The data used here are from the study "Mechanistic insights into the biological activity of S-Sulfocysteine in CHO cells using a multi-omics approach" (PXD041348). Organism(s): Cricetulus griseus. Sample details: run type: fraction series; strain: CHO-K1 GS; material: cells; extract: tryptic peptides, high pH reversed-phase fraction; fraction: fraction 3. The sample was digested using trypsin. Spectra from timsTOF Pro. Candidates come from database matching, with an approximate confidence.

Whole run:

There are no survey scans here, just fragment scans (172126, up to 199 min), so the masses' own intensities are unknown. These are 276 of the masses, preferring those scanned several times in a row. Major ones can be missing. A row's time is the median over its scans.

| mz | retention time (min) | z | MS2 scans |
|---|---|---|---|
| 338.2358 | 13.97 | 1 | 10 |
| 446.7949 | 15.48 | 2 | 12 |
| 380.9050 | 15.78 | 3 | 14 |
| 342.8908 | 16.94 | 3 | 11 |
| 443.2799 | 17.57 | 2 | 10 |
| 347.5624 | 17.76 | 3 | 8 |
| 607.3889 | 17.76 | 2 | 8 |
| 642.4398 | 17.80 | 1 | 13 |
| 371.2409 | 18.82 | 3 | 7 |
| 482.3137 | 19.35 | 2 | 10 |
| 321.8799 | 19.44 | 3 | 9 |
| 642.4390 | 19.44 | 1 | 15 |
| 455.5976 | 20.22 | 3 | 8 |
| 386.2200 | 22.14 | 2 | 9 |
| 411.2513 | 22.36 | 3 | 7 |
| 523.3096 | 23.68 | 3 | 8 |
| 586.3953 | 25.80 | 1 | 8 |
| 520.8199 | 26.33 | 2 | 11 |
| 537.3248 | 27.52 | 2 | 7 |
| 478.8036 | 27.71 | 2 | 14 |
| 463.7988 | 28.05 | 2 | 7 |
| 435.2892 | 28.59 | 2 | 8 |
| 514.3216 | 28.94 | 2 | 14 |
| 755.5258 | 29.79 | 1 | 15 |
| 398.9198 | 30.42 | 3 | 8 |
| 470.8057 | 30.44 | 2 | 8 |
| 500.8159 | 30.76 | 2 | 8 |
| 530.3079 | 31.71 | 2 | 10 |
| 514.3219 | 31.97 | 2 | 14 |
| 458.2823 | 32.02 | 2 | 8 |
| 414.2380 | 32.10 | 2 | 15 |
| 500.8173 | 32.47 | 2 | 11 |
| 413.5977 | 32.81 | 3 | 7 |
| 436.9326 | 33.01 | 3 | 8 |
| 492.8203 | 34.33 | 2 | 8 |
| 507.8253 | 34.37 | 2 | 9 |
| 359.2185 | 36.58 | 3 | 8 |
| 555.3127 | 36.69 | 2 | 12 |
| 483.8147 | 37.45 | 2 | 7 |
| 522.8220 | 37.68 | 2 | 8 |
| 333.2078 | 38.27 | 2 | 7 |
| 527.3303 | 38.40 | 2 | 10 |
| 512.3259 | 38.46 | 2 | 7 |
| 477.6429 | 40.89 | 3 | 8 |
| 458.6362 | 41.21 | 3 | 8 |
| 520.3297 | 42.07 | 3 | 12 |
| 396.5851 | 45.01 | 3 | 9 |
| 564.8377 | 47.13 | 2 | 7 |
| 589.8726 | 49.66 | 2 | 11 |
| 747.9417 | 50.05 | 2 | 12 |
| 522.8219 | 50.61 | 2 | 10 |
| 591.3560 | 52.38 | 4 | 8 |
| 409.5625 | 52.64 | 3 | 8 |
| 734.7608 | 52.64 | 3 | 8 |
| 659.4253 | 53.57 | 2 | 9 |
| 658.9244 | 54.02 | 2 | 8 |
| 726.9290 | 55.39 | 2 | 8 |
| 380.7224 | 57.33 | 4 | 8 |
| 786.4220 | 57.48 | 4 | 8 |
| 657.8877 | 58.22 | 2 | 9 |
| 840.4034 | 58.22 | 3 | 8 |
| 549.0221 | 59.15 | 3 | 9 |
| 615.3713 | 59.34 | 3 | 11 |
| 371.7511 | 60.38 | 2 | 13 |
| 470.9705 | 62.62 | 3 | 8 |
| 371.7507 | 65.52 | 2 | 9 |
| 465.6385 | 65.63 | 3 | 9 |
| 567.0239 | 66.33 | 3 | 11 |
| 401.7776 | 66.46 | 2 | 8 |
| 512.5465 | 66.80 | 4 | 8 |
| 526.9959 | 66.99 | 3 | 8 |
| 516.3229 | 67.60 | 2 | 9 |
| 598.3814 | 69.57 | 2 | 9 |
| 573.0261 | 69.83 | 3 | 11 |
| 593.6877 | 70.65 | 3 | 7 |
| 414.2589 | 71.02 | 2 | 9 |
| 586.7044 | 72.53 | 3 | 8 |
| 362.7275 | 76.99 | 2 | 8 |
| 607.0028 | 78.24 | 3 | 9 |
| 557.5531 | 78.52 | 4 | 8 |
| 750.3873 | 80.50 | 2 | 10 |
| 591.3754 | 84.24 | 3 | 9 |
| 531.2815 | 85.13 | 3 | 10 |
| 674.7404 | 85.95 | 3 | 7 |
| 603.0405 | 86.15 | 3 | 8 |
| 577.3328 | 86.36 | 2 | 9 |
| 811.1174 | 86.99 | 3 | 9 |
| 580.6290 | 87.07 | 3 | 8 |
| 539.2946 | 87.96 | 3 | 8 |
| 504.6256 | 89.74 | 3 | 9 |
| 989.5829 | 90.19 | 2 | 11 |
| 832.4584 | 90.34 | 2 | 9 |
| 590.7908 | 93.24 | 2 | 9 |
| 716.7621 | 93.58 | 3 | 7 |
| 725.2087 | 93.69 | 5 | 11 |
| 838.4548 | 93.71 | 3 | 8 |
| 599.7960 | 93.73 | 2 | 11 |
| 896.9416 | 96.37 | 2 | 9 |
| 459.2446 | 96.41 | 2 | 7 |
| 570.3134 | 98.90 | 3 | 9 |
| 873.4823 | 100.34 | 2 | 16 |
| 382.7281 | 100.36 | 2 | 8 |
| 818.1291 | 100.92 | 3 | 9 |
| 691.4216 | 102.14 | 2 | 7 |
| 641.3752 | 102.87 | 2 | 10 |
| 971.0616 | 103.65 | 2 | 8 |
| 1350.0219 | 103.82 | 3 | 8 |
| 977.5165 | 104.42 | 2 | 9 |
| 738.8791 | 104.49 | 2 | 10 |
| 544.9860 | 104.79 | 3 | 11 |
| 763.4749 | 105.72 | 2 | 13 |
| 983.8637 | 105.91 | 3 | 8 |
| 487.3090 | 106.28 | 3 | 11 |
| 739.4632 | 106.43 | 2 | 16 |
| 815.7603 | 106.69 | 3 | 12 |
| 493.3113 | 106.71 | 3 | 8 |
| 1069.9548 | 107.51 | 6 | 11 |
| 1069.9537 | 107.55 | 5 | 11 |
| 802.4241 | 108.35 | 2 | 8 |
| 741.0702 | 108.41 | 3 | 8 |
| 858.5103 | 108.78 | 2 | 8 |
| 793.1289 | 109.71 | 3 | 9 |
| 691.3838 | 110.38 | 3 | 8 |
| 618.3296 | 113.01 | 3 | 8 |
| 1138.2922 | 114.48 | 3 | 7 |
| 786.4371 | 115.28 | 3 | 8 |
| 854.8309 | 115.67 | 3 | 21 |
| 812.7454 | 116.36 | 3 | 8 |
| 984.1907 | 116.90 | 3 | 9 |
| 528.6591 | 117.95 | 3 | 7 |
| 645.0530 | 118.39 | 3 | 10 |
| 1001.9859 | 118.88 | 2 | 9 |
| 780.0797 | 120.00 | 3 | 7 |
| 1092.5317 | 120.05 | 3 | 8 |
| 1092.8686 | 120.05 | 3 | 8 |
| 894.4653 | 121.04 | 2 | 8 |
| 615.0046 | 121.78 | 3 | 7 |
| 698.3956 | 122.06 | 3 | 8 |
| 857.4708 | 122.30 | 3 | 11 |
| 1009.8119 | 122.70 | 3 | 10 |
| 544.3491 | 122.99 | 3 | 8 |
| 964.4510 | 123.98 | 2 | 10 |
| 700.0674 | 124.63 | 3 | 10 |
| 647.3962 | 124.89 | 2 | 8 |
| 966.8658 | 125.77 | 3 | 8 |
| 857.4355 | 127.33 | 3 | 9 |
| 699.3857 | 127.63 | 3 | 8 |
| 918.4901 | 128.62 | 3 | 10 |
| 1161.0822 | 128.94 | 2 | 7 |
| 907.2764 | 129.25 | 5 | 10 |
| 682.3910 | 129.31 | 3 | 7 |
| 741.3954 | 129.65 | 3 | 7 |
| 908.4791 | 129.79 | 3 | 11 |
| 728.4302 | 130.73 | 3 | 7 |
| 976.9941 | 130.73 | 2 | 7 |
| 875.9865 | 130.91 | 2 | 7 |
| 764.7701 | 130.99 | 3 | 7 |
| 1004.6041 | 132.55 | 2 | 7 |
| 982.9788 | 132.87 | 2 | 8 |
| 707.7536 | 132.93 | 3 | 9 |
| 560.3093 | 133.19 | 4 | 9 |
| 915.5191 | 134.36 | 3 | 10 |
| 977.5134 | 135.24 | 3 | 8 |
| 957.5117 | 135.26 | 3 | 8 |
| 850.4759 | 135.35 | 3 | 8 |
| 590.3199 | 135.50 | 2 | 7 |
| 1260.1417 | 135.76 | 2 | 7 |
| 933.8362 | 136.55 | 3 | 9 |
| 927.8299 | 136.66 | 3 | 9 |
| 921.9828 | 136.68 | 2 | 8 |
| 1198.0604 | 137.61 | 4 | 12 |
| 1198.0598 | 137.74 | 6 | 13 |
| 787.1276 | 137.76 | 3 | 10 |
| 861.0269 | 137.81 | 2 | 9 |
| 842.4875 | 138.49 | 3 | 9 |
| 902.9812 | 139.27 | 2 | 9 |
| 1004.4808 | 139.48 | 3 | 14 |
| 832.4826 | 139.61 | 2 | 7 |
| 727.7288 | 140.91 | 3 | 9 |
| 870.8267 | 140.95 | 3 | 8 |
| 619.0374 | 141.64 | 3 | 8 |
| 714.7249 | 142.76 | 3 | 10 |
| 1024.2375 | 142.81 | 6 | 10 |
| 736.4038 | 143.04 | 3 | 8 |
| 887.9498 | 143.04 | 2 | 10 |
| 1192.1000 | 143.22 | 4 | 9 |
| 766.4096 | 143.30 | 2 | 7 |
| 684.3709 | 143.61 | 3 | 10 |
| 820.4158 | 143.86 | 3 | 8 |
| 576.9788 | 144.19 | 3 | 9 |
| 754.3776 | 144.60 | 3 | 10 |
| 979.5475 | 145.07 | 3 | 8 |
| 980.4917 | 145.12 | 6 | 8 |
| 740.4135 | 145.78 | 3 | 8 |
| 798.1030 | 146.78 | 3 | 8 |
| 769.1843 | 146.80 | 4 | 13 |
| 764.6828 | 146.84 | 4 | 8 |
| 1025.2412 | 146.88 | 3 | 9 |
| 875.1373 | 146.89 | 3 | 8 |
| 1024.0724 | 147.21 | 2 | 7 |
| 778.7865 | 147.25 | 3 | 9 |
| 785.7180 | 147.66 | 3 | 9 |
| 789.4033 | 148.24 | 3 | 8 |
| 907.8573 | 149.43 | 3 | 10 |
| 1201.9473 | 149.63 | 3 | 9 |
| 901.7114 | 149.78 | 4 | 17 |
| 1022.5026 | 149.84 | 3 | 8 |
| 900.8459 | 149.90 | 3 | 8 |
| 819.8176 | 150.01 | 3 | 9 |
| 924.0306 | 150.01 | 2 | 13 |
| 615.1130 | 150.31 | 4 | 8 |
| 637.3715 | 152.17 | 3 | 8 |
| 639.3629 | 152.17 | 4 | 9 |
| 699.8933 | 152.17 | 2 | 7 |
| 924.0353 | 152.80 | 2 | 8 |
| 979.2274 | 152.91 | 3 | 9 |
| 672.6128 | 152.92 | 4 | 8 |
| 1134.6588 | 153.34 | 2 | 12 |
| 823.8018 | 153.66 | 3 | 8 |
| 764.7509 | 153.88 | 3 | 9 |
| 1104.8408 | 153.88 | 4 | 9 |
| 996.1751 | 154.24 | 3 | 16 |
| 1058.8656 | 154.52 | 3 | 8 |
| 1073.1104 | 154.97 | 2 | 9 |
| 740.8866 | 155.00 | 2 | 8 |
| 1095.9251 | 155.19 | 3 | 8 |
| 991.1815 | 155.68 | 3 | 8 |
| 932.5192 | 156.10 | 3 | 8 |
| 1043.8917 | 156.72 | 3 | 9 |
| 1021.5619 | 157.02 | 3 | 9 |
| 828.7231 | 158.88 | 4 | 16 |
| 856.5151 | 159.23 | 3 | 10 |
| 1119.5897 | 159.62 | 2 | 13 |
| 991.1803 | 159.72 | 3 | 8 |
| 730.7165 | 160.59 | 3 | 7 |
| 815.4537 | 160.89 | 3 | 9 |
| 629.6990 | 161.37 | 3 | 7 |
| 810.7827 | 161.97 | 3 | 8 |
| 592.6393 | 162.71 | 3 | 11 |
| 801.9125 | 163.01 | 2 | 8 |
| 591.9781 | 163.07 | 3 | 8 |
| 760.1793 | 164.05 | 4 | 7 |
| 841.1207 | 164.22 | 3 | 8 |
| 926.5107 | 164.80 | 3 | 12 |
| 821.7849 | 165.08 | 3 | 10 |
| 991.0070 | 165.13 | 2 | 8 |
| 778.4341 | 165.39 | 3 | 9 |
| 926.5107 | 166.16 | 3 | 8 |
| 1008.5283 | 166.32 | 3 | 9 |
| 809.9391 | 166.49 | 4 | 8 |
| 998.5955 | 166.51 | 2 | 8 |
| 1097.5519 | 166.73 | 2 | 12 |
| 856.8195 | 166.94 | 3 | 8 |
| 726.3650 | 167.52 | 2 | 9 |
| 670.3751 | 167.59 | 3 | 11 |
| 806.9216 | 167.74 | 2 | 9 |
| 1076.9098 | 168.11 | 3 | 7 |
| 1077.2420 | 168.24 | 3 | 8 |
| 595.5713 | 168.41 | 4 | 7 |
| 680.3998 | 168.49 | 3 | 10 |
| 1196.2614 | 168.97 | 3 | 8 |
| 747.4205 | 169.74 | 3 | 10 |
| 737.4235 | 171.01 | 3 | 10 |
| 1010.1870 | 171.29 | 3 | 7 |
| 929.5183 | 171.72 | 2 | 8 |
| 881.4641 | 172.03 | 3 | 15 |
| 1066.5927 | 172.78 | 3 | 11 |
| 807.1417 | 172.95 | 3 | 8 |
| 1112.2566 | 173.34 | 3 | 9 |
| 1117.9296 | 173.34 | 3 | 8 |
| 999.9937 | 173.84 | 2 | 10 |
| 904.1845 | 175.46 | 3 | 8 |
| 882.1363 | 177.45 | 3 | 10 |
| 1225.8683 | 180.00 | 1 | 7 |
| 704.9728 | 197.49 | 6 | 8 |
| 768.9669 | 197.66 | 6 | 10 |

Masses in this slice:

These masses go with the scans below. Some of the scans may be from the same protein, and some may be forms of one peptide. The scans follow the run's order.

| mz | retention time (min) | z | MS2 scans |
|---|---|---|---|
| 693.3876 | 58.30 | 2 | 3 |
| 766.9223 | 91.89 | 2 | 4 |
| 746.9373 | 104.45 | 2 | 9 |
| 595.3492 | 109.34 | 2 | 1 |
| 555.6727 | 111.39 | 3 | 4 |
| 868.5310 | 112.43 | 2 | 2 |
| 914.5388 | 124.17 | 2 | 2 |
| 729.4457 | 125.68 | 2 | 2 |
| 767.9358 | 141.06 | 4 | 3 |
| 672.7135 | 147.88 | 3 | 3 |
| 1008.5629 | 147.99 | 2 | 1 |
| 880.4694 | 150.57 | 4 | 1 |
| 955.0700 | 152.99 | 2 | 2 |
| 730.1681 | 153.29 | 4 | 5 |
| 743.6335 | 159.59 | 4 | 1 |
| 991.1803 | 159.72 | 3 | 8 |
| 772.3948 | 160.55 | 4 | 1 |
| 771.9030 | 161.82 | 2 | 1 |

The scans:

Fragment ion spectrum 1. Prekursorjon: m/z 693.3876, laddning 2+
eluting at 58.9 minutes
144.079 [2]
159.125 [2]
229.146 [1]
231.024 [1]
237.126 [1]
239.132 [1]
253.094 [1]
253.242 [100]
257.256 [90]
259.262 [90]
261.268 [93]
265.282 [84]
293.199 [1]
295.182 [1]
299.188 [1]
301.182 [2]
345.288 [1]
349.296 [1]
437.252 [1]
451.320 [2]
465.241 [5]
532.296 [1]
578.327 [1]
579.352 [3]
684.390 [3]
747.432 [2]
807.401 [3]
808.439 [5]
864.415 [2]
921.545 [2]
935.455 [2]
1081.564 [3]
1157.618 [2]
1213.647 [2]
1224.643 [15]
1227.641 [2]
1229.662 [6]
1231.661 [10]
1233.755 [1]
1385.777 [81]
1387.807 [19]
Top hit: (tmtpro)-C(cam)LDNGAK(tmtpro) - moderate
Peak assignments: 808.439 [y_5], 465.241 [b_1], 684.390 [p-H2O++], 807.401 [b_4], 864.415 [b_5], 451.320 [y_1], 935.455 [b_6], 921.545 [y_6], 437.252 [a_1], 578.327 [b_2]

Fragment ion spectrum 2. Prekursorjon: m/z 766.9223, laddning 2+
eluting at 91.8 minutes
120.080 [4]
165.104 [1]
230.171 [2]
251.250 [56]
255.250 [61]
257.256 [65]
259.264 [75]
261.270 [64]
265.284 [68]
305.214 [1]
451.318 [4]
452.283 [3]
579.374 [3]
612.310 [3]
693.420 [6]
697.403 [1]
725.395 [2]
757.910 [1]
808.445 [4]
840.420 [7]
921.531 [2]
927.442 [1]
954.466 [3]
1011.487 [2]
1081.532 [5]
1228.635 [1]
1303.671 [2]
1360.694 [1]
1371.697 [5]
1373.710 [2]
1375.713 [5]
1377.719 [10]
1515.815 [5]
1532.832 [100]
Top hit: (tmtpro)-FC(cam)LDNGAK(tmtpro) - high
Peak assignments: 1532.832 [p], 840.420 [b_4], 693.420 [y_4], 808.445 [y_5], 451.318 [y_1], 120.080 [immonium F], 954.466 [b_5], 612.310 [b_2], 579.374 [y_3], 452.283 [b_1], 725.395 [b_3], 921.531 [y_6], 1011.487 [b_6], 305.214 [whole tag], 697.403 [a_3], 757.910 [p-H2O++]

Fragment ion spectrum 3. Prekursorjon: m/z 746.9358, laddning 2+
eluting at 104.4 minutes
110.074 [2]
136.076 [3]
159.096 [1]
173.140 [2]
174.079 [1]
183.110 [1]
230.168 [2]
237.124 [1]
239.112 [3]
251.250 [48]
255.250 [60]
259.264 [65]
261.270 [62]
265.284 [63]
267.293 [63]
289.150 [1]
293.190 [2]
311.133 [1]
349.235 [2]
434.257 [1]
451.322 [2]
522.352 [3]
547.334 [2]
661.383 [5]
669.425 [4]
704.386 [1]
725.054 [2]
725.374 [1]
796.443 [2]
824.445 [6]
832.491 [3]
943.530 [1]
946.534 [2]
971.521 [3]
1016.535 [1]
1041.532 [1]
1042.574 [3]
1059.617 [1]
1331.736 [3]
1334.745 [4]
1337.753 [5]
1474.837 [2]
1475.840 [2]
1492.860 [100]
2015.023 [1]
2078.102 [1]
Top hit: (tmtpro)-ELNYFAK(tmtpro) - high
Peak assignments: 1492.860 [p], 824.445 [b_4], 661.383 [b_3], 669.425 [y_3], 522.352 [y_2], 971.521 [b_5], 1042.574 [y_6-NH3], 136.076 [immonium Y], 832.491 [y_4], 547.334 [b_2], 451.322 [y_1], 946.534 [y_5], 434.257 [b_1], 1059.617 [y_6]

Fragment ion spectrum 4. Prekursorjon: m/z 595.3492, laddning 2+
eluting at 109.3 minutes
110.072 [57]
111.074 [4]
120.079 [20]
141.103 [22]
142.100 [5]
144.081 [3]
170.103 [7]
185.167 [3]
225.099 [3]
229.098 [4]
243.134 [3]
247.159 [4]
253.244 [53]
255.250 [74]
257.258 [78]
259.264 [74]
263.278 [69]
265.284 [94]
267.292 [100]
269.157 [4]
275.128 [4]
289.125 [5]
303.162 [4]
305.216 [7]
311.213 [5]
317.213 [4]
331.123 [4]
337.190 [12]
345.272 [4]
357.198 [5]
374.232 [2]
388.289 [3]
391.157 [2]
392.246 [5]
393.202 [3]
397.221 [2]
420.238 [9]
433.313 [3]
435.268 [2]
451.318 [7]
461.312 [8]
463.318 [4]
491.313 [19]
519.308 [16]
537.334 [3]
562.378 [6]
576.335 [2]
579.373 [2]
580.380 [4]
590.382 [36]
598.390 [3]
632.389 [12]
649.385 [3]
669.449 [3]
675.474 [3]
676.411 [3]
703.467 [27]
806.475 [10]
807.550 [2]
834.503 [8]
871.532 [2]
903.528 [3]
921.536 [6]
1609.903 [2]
Top hit: (tmtpro)-SVVLMSHL - moderate
Peak assignments: 110.072 [immonium H], 590.382 [b_3], 703.467 [b_4], 491.313 [b_2], 834.503 [b_5], 305.216 [whole tag], 921.536 [b_6], 392.246 [b_1], 269.157 [y_2], 463.318 [a_2], 111.074 [immonium H isotope], 675.474 [a_4], 903.528 [b_6-H2O]

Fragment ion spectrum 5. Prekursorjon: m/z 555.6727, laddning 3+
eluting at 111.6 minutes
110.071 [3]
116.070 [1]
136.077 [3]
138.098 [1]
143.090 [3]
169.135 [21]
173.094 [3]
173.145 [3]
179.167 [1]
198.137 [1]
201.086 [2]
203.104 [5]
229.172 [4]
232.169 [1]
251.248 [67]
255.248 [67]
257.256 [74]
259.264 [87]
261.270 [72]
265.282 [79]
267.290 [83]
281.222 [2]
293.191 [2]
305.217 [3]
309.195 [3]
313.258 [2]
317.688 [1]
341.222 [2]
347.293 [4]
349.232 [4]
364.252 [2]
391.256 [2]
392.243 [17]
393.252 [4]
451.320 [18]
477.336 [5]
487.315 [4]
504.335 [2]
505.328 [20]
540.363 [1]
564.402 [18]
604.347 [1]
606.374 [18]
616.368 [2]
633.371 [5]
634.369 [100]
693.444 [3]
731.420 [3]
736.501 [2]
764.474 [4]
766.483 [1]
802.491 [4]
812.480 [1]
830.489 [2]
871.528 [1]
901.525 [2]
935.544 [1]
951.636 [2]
Top hit: (tmtpro)-SLEPVAAELK(tmtpro) - very high
Peak assignments: 634.369 [b_3], 505.328 [b_2], 606.374 [a_3], 564.402 [y_2], 451.320 [y_1], 392.243 [b_1], 477.336 [a_2], 487.315 [b_2-H2O], 802.491 [a_5], 764.474 [y_4], 693.444 [y_3], 731.420 [b_4], 364.252 [a_1], 830.489 [b_5], 901.525 [b_6], 812.480 [b_5-H2O]

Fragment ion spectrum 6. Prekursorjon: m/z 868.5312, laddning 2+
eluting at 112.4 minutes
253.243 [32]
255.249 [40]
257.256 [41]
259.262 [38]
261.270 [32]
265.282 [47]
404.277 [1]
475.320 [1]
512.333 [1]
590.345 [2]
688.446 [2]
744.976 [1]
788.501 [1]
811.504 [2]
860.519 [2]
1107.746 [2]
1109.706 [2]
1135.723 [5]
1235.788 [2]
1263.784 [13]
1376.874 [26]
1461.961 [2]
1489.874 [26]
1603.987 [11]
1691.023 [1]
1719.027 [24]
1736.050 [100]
Top hit: (tmtpro)-VADK(tmtpro)IQLINN - high
Peak assignments: 1736.050 [p], 1376.874 [b_7], 1263.784 [b_6], 1603.987 [b_9], 1135.723 [b_5], 590.345 [b_3], 1235.788 [a_6], 475.320 [b_2], 404.277 [b_1]

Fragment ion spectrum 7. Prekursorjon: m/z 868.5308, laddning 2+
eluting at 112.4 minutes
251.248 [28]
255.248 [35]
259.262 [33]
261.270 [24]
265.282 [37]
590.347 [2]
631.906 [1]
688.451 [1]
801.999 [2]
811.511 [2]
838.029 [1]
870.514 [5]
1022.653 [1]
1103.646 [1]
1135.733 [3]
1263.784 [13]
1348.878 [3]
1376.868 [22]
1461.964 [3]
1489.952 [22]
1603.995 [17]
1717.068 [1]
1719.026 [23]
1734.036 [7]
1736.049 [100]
Same precursor as scan 6 and at about the same time. The peaks in common include scan 6's b_3, b_5, b_6, b_7 and b_9.
Top hit: (tmtpro)-VADK(tmtpro)IQLINN - very high
Peak assignments: 1736.049 [p], 1489.952 [b_8], 1376.868 [b_7], 1603.995 [b_9], 1263.784 [b_6], 1135.733 [b_5], 1348.878 [a_7], 1461.964 [a_8], 590.347 [b_3], 1022.653 [b_4]

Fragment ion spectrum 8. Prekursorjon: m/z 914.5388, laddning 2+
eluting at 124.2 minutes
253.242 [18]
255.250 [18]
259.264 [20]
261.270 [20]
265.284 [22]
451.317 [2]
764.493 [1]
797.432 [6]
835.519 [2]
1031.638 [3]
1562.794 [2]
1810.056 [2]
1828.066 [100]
Top hit: (tmtpro)-YSLEPVAAELK(tmtpro) - high
Peak assignments: 1828.066 [p], 797.432 [b_4], 1031.638 [y_7], 835.519 [y_5], 451.317 [y_1]

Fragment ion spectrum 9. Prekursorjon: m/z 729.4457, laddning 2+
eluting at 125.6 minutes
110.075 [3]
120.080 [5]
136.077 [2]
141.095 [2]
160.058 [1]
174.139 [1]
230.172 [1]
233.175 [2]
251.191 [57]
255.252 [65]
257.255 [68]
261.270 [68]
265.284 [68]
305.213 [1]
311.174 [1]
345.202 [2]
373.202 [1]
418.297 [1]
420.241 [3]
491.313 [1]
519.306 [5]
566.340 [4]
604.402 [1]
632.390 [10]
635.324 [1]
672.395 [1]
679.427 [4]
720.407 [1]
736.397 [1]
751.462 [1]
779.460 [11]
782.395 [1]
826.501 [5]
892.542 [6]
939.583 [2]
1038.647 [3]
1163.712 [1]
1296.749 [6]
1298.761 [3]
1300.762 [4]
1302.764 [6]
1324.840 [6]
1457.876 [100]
Top hit: (tmtpro)-DVLFLK(tmtpro)D - high
Peak assignments: 1457.876 [p], 779.460 [b_4], 632.390 [b_3], 1324.840 [b_6], 892.542 [b_5], 826.501 [y_4], 120.080 [immonium F], 519.306 [b_2], 679.427 [y_3], 566.340 [y_2], 420.241 [b_1], 1038.647 [y_6], 939.583 [y_5], 305.213 [whole tag], 491.313 [a_2], 751.462 [a_4], 604.402 [a_3]

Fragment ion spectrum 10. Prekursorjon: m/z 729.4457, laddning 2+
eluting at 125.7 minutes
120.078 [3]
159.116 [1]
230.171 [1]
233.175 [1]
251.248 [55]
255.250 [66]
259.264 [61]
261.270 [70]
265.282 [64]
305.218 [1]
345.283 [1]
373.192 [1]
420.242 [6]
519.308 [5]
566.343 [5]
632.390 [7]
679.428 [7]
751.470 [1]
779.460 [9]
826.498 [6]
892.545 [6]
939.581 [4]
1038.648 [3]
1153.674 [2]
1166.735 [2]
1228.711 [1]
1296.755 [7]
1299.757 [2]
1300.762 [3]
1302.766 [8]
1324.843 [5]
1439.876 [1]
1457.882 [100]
The same precursor as scan 9 and at about the same time. Recurring here: that scan's b_4, b_5, b_6, y_2, y_3, y_4, y_5 and y_6.
Top hit: (tmtpro)-DVLFLK(tmtpro)D - high
Peak assignments: 1457.882 [p], 779.460 [b_4], 632.390 [b_3], 679.428 [y_3], 420.242 [b_1], 892.545 [b_5], 826.498 [y_4], 519.308 [b_2], 1324.843 [b_6], 566.343 [y_2], 939.581 [y_5], 1038.648 [y_6], 120.078 [immonium F], 751.470 [a_4]

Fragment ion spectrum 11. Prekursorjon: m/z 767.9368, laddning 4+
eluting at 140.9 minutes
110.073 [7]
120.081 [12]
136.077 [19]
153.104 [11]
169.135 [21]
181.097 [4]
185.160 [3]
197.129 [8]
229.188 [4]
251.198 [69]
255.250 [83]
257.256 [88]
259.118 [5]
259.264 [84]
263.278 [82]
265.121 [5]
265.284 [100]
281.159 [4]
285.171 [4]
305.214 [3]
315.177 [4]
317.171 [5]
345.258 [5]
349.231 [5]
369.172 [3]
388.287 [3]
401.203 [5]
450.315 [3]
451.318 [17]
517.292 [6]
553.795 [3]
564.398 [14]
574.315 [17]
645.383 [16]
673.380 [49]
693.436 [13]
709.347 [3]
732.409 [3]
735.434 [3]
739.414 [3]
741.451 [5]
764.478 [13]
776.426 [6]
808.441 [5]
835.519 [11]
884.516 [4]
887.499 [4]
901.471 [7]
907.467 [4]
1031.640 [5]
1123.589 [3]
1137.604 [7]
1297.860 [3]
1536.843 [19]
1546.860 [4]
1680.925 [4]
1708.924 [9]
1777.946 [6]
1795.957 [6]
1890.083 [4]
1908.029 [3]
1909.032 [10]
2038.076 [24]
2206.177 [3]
Against scan 8, the neutral mass is about 1240.66 Da heavier. Shared peaks include that scan's y_1, y_5 and y_7. Moved by the same mass: that scan's b_4 to 2038.076 (b_13 here).
Top hit: (tmtpro)-PDGVPMPDK(tmtpro)YSLEPVAAELK(tmtpro) - very high
Peak assignments: 673.380 [b_4], 2038.076 [b_13], 136.077 [immonium Y], 451.318 [y_1], 574.315 [b_3], 645.383 [a_4], 564.398 [y_2], 693.436 [y_3], 764.478 [y_4], 835.519 [y_5], 1909.032 [b_12], 1708.924 [b_10], 901.471 [b_6], 1795.957 [b_11], 517.292 [b_2], 776.426 [internal MPDK(tmtpro)], 1777.946 [b_11-H2O], 1031.640 [y_7], 1680.925 [a_10], 305.214 [whole tag]

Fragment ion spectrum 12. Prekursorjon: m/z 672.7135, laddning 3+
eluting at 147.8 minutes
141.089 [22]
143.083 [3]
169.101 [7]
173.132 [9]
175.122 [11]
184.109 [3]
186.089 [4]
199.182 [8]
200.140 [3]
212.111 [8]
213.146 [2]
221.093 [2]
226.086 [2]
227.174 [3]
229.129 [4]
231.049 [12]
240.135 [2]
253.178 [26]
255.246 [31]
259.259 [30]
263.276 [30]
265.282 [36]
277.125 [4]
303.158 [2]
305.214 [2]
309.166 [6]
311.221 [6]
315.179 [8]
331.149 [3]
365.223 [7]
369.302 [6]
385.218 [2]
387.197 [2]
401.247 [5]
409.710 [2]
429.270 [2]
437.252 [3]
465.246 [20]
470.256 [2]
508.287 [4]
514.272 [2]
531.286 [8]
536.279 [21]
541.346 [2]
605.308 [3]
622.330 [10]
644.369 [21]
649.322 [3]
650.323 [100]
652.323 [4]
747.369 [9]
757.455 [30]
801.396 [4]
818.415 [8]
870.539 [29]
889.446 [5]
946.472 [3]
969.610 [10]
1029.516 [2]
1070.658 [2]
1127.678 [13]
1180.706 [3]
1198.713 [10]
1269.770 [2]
Top hit: (tmtpro)-C(cam)ANPAAGTVILLENLR - very high
Peak assignments: 650.323 [b_3], 757.455 [y_6], 870.539 [y_7], 536.279 [b_2], 644.369 [y_5], 465.246 [b_1], 1127.678 [y_10], 175.122 [y_1], 1198.713 [y_11], 622.330 [a_3], 969.610 [y_8], 747.369 [b_4], 199.182 [internal IL-CO], 531.286 [y_4], 818.415 [b_5], 889.446 [b_6], 508.287 [a_2], 186.089 [internal AN], 801.396 [b_5-NH3], 437.252 [a_1], 1180.706 [y_11-H2O], 946.472 [b_7], 143.083 [internal AA], 227.174 [internal IL], 1029.516 [b_8-H2O], 385.218 [y_3-NH3], 305.214 [whole tag], 240.135 [internal PAA], 1269.770 [y_12], 1070.658 [y_9]

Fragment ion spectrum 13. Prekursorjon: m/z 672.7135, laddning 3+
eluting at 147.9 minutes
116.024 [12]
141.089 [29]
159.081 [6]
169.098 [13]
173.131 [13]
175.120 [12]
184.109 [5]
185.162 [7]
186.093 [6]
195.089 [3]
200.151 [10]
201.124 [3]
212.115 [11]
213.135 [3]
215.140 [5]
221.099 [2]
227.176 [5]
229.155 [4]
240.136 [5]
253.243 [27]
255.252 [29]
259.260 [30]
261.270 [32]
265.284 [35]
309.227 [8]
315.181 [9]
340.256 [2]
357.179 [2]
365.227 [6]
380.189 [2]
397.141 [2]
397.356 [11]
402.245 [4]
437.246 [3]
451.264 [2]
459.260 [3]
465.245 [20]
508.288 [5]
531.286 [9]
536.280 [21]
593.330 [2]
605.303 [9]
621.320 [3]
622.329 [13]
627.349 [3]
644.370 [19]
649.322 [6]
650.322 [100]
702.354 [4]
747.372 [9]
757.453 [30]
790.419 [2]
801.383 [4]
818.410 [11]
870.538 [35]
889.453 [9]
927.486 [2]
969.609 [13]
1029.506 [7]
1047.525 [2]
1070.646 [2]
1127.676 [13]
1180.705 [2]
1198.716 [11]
The same precursor as scan 12 and at about the same time. The peaks in common include that scan's y_4, y_5, y_6, y_7, y_8, y_9, y_10 and y_11.
Top hit: (tmtpro)-C(cam)ANPAAGTVILLENLR - very high
Peak assignments: 650.322 [b_3], 870.538 [y_7], 757.453 [y_6], 536.280 [b_2], 465.245 [b_1], 644.370 [y_5], 969.609 [y_8], 622.329 [a_3], 1127.676 [y_10], 169.098 [internal PA], 175.120 [y_1], 1198.716 [y_11], 818.410 [b_5], 747.372 [b_4], 531.286 [y_4], 889.453 [b_6], 1029.506 [b_8-H2O], 508.288 [a_2], 227.176 [internal IL], 402.245 [y_3], 801.383 [b_5-NH3], 201.124 [internal TV], 437.246 [a_1], 627.349 [y_5-NH3], 790.419 [a_5], 1070.646 [y_9], 1180.705 [y_11-H2O], 1047.525 [b_8], 340.256 [internal ILL]

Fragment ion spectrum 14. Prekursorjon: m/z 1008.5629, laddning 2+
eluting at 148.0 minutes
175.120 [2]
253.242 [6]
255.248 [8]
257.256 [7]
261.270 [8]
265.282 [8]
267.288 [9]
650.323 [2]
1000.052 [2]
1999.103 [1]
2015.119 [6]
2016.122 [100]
Top hit: (tmtpro)-C(cam)ANPAAGTVILLENLR - low
Peak assignments: 2016.122 [p], 175.120 [y_1], 650.323 [b_3], 1000.052 [p-NH3++]

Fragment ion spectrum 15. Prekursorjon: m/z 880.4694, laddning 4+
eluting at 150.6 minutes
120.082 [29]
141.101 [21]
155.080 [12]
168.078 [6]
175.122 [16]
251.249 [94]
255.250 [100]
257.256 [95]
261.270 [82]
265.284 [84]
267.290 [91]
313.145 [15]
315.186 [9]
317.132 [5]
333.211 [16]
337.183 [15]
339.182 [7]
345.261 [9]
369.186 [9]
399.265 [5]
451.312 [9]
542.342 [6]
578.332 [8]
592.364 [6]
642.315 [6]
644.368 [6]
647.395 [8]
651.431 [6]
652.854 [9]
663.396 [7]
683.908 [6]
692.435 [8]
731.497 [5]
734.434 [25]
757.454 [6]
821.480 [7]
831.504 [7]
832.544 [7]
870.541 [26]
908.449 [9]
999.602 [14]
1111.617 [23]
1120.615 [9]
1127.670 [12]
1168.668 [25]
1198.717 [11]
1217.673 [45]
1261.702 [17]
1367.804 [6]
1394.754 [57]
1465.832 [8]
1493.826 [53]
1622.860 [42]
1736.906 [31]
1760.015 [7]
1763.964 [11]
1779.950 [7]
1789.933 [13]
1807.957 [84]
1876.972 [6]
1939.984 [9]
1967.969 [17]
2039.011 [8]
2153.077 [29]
Relative to scan 12, the neutral mass is about 1502.73 Da heavier. Recurring here: scan 12's y_1, y_5, y_6, y_7, y_10 and y_11. Moved by the same mass: scan 12's b_1 to 1967.969 (b_12 here), b_2 to 2039.011 (b_13 here), b_3 to 2153.077 (b_14 here).
Top hit: (tmtpro)-K(tmtpro)DC(cam)VGPEVENAC(cam)ANPAAGTVILLENLR - very high
Peak assignments: 1807.957 [b_11], 1394.754 [b_7], 1493.826 [b_8], 1622.860 [b_9], 1736.906 [b_10], 2153.077 [b_14], 870.541 [y_7], 1168.668 [b_5], 1967.969 [b_12], 175.122 [y_1], 1789.933 [b_11-H2O], 1127.670 [y_10], 1198.717 [y_11], 1939.984 [a_12], 2039.011 [b_13], 1465.832 [a_8], 1779.950 [a_11], 683.908 [y_13++], 644.368 [y_5], 757.454 [y_6]

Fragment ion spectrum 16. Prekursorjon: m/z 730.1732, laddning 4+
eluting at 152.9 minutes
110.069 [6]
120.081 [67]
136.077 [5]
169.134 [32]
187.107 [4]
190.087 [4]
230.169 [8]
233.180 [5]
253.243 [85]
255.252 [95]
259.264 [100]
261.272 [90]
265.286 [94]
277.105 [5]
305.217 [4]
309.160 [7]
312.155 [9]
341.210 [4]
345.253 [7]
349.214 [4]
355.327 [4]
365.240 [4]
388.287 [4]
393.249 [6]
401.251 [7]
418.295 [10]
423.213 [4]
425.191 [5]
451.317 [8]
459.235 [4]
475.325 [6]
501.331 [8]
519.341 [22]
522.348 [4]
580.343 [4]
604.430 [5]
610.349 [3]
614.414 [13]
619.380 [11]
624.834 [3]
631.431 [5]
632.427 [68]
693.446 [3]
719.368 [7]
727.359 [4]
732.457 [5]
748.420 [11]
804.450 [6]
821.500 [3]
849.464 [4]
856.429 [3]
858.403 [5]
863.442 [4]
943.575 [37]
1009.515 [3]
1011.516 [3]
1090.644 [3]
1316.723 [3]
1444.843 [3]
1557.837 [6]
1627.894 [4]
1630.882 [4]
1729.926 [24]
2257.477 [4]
Top hit: (tmtpro)-ITLPVDFVTADK(tmtpro)FD(-h2o)ENAK(tmtpro) - low / (tmtpro)-ITLPVDFVTAD(-h2o)K(tmtpro)FDENAK(tmtpro) - very low / (tmtpro)-ITLPVDFVT(-h2o)ADK(tmtpro)FDENAK(tmtpro) - very low / (tmtpro)-ITLPVDFVTADK(tmtpro)FDE(-h2o)NAK(tmtpro) - very low
Peak assignments (first sequence): 632.427 [b_3], 120.081 [immonium F], 943.575 [b_6], 519.341 [b_2], 614.414 [b_3-H2O], 619.380 [y_3-NH3], 748.420 [y_4-NH3], 418.295 [b_1], 312.155 [internal PVD], 501.331 [b_2-H2O], 451.317 [y_1], 604.430 [a_3], 1627.894 [y_9], 522.348 [y_2], 423.213 [y_5-NH3++], 1090.644 [b_7], 1009.515 [y_6]

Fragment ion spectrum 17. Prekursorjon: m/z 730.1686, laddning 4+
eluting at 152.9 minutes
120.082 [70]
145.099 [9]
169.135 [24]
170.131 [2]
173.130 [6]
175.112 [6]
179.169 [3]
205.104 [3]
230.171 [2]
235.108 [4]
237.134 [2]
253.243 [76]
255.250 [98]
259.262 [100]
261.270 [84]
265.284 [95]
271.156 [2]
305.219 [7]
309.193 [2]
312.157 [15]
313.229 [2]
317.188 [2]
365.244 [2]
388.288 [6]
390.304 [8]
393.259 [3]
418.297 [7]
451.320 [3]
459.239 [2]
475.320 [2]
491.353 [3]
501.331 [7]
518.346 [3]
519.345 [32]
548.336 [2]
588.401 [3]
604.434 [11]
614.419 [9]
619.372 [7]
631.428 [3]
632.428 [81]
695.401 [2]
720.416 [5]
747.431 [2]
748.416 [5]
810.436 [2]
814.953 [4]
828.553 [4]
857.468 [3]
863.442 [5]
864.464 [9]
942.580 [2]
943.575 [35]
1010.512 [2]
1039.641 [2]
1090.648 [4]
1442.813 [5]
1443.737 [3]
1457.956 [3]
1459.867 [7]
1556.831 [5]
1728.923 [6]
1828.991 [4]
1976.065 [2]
Top hit: (tmtpro)-ITLPVDFVT(-h2o)ADK(tmtpro)FDENAK(tmtpro) - low / (tmtpro)-ITLPVDFVTAD(-h2o)K(tmtpro)FDENAK(tmtpro) - very low / (tmtpro)-ITLPVDFVTADK(tmtpro)FD(-h2o)ENAK(tmtpro) - very low
Peak assignments (first sequence): 632.428 [b_3], 120.082 [immonium F], 943.575 [b_6], 519.345 [b_2], 312.157 [internal PVD], 604.434 [a_3], 614.419 [b_3-H2O], 390.304 [a_1], 501.331 [b_2-H2O], 418.297 [b_1], 619.372 [y_3-NH3], 1728.923 [y_10], 1556.831 [y_8-H2O], 1442.813 [y_7-NH3], 863.442 [y_5-NH3], 748.416 [y_4-NH3], 814.953 [y_9-NH3++], 828.553 [b_5], 1090.648 [b_7], 491.353 [a_2], 451.320 [y_1], 747.431 [y_4-H2O], 695.401 [internal DK(tmtpro)F], 1010.512 [y_6-NH3]

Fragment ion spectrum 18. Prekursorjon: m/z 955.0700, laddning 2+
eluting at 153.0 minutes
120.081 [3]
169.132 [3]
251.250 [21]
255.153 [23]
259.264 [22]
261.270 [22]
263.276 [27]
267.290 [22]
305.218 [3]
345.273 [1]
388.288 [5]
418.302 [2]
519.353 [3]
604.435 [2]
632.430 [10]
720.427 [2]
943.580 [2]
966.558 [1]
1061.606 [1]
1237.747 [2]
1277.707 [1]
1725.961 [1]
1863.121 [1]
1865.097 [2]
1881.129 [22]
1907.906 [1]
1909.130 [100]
Top hit: (tmtpro)-ITLPVDFVT(-h2o)ADK(tmtpro) - very low / (tmtpro)-ITLPVDFVTAD(-h2o)K(tmtpro) - very low
Peak assignments (first sequence): 1909.130 [p], 632.430 [b_3], 120.081 [immonium F], 519.353 [b_2], 943.580 [b_6], 604.435 [a_3], 418.302 [b_1], 720.427 [y_4], 1277.707 [y_9], 966.558 [y_6]

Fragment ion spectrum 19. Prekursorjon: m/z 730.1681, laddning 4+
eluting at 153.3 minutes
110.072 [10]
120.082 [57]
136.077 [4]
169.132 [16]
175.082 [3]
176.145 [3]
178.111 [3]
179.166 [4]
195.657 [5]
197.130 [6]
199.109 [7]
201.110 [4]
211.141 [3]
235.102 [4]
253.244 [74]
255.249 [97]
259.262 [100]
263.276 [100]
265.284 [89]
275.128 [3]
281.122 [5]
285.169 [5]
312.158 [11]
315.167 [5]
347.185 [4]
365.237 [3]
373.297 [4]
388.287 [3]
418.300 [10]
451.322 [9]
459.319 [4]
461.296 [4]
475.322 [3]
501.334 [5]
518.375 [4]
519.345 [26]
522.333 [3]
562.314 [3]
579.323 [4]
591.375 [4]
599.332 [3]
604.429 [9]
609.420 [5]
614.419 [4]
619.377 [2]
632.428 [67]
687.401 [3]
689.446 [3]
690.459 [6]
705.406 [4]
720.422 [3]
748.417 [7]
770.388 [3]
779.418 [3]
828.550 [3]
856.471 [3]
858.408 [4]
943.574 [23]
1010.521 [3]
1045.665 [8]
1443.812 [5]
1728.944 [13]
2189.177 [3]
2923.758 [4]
Top hit: (tmtpro)-ITLPVDFVT(-h2o)ADK(tmtpro)FDENAK(tmtpro) - very low / (tmtpro)-ITLPVDFVTAD(-h2o)K(tmtpro)FDENAK(tmtpro) - very low / (tmtpro)-ITLPVDFVTADK(tmtpro)FD(-h2o)ENAK(tmtpro) - very low
Peak assignments (first sequence): 632.428 [b_3], 120.082 [immonium F], 519.345 [b_2], 943.574 [b_6], 1728.944 [y_10], 312.158 [internal PVD], 418.300 [b_1], 604.429 [a_3], 451.322 [y_1], 748.417 [y_4-NH3], 501.334 [b_2-H2O], 614.419 [b_3-H2O], 2189.177 [y_14], 856.471 [y_10-NH3++], 828.550 [b_5], 779.418 [y_8-NH3++], 1010.521 [y_6-NH3], 619.377 [y_3-NH3]

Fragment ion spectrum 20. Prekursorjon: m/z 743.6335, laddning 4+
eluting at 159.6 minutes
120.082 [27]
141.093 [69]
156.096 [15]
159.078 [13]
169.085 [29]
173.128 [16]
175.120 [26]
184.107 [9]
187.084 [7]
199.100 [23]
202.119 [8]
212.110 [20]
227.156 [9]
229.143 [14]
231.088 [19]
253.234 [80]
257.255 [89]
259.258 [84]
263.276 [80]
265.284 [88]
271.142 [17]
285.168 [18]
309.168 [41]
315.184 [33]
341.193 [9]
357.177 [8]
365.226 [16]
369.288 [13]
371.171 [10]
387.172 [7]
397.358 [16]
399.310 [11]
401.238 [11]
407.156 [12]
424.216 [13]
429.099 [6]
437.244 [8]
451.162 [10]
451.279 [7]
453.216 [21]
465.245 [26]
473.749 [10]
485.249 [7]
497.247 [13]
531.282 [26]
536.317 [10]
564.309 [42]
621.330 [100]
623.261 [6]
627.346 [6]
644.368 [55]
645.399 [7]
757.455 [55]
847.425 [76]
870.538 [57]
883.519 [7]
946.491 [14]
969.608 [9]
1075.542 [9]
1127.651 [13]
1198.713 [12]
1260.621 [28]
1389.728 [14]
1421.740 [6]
Compared with scan 15, the neutral mass is about 547.34 Da lighter. The peaks in common include that scan's y_1, y_5, y_6, y_7 and y_11. Shifted by that mass: that scan's b_5 to 621.330 (b_3 here), b_7 to 847.425 (b_5 here), b_8 to 946.491 (b_6 here), b_11 to 1260.621 (b_9 here).
Top hit: (tmtpro)-C(cam)VGPEVENAC(cam)ANPAAGTVILLENLR - very high
Peak assignments: 621.330 [b_3], 847.425 [b_5], 870.538 [y_7], 757.455 [y_6], 644.368 [y_5], 564.309 [b_2], 1260.621 [b_9], 175.120 [y_1], 465.245 [b_1], 531.282 [y_4], 946.491 [b_6], 1198.713 [y_11], 536.317 [a_2], 1075.542 [b_7], 969.608 [y_8], 357.177 [internal LEN], 437.244 [a_1], 627.346 [y_5-NH3]

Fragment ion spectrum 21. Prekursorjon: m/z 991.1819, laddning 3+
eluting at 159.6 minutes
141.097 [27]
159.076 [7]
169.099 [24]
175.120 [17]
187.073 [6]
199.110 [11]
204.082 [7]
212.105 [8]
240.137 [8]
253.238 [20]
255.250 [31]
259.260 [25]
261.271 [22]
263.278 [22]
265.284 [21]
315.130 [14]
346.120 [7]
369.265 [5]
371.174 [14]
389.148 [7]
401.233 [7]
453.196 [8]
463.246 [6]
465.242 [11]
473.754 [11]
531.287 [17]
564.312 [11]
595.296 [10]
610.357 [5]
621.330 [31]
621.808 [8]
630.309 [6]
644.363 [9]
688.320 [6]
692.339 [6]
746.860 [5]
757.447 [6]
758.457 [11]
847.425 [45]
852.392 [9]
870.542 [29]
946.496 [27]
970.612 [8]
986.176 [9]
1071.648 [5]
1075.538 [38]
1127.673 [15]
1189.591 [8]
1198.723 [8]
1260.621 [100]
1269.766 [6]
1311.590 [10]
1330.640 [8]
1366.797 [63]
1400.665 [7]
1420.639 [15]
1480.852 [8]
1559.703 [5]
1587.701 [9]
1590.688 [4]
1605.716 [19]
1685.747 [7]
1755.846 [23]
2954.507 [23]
Same neutral mass as scan 20, at another charge and at about the same time. The peaks in common include that scan's b_7, b_9, y_1, y_4, y_5, y_6, y_7 and y_11.
Top hit: (tmtpro)-C(cam)VGPEVENAC(cam)ANPAAGTVILLENLR - very high
Peak assignments: 1260.621 [b_9], 1366.797 [y_13], 847.425 [b_5], 1075.538 [b_7], 621.330 [b_3], 870.542 [y_7], 946.496 [b_6], 1755.846 [b_14-H2O], 1605.716 [b_12], 175.120 [y_1], 531.287 [y_4], 1420.639 [b_10], 1127.673 [y_10], 315.130 [internal ENA], 465.242 [b_1], 564.312 [b_2], 1587.701 [b_12-H2O], 644.363 [y_5], 1189.591 [b_8], 1198.723 [y_11], 1480.852 [y_14], 159.076 [internal GT], 346.120 [internal NAC(cam)], 1685.747 [b_13-NH3], 1269.766 [y_12], 757.447 [y_6]

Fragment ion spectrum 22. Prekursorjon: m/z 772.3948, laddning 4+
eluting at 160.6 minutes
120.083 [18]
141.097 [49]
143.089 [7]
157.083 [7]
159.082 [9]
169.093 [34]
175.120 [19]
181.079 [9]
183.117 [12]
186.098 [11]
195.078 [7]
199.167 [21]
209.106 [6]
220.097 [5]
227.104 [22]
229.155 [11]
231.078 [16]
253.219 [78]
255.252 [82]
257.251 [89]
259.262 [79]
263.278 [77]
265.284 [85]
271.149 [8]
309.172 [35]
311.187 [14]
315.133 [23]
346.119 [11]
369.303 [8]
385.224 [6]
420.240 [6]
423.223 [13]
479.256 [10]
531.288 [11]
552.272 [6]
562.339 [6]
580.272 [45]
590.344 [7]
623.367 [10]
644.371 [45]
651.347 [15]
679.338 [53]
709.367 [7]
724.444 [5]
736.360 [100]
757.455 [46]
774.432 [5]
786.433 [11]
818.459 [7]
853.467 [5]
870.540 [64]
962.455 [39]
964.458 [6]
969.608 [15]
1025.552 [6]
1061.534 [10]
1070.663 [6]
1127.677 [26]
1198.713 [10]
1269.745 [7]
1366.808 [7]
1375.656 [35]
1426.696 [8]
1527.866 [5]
Against scan 21, the neutral mass is about 115.03 Da heavier. The peaks in common include scan 21's y_4, y_5, y_6, y_7, y_10, y_11, y_12 and y_13. Shifted by that mass: scan 21's b_1 to 580.272 (b_2 here), b_2 to 679.338 (b_3 here), b_3 to 736.360 (b_4 here), b_5 to 962.455 (b_6 here), b_6 to 1061.534 (b_7 here).
Top hit: (tmtpro)-DC(cam)VGPEVENAC(cam)ANPAAGTVILLENLR - very high
Peak assignments: 736.360 [b_4], 870.540 [y_7], 679.338 [b_3], 757.455 [y_6], 580.272 [b_2], 644.371 [y_5], 962.455 [b_6], 1375.656 [b_10], 1127.677 [y_10], 175.120 [y_1], 969.608 [y_8], 651.347 [a_3], 531.288 [y_4], 346.119 [internal NAC(cam)], 1061.534 [b_7], 1198.713 [y_11], 1366.808 [y_13], 1269.745 [y_12], 552.272 [a_2], 420.240 [b_1], 1070.663 [y_9]

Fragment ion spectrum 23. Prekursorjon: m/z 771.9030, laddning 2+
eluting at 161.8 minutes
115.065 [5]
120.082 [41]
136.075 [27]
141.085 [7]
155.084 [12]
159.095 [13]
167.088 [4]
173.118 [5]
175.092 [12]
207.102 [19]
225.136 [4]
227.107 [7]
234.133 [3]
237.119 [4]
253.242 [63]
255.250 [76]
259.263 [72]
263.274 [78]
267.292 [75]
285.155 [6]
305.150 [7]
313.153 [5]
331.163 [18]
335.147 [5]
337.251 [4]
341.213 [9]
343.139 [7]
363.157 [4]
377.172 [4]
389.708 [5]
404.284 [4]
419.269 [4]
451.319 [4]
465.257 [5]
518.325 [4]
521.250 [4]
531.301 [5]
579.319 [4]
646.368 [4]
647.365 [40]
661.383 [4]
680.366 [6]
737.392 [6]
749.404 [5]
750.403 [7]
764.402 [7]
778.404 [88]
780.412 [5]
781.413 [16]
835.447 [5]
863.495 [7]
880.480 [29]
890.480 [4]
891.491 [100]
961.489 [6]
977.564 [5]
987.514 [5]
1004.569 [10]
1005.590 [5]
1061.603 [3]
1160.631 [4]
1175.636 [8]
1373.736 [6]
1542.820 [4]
Top hit: (tmtpro)-VNEMIIGGGMAF - very high
Peak assignments: 891.491 [b_5], 778.404 [b_4], 120.082 [immonium F], 647.365 [b_3], 1004.569 [b_6], 1175.636 [b_9], 863.495 [a_5], 285.155 [internal IGGG], 404.284 [b_1], 518.325 [b_2], 237.119 [y_2], 1061.603 [b_7]

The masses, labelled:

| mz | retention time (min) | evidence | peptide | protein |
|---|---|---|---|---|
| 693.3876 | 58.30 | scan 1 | (tmtpro)-C(cam)LDNGAK(tmtpro) (uncertain) | PGK1, if the peptide is right |
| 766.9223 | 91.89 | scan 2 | (tmtpro)-FC(cam)LDNGAK(tmtpro) | PGK1 |
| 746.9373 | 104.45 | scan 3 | (tmtpro)-ELNYFAK(tmtpro) | PGK1 |
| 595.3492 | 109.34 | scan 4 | (tmtpro)-SVVLMSHL (uncertain) | PGK1, if the peptide is right |
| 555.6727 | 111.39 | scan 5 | (tmtpro)-SLEPVAAELK(tmtpro) | PGK1 |
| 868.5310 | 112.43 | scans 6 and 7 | (tmtpro)-VADK(tmtpro)IQLINN | PGK1 |
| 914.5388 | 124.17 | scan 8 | (tmtpro)-YSLEPVAAELK(tmtpro) | PGK1 |
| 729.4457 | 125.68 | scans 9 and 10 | (tmtpro)-DVLFLK(tmtpro)D | PGK1 |
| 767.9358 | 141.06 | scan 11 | (tmtpro)-PDGVPMPDK(tmtpro)YSLEPVAAELK(tmtpro) | PGK1 |
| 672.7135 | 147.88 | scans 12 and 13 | (tmtpro)-C(cam)ANPAAGTVILLENLR | PGK1 |
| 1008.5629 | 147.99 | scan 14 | (tmtpro)-C(cam)ANPAAGTVILLENLR (uncertain) | PGK1, if the peptide is right |
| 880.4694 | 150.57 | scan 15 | (tmtpro)-K(tmtpro)DC(cam)VGPEVENAC(cam)ANPAAGTVILLENLR | PGK1 |
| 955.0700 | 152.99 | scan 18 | (tmtpro)-ITLPVDFVT(-h2o)ADK(tmtpro) (only a guess) | PGK1, if the peptide is right |
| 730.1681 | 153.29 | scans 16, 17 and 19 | (tmtpro)-ITLPVDFVT(-h2o)ADK(tmtpro)FDENAK(tmtpro) (site uncertain) | PGK1 |
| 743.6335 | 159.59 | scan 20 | (tmtpro)-C(cam)VGPEVENAC(cam)ANPAAGTVILLENLR | PGK1 |
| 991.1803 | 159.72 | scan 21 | (tmtpro)-C(cam)VGPEVENAC(cam)ANPAAGTVILLENLR | PGK1 |
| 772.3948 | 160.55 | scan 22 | (tmtpro)-DC(cam)VGPEVENAC(cam)ANPAAGTVILLENLR | PGK1 |
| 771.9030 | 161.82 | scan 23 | (tmtpro)-VNEMIIGGGMAF | PGK1 |

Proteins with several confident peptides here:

- Scans 2, 3, 5, 6, 7, 8, 9, 10, 11, 12, 13, 15, 16, 17, 20, 21, 22 and 23: 13 peptides of Phosphoglycerate kinase 1 (PGK1, P50310). These scans cover residues 49-56, 67-86, 92-123, 193-199, 217-226, 231-242 and 280-297 of its 417 residues. Scans 1, 4, 14, 18 and 19 may belong here too.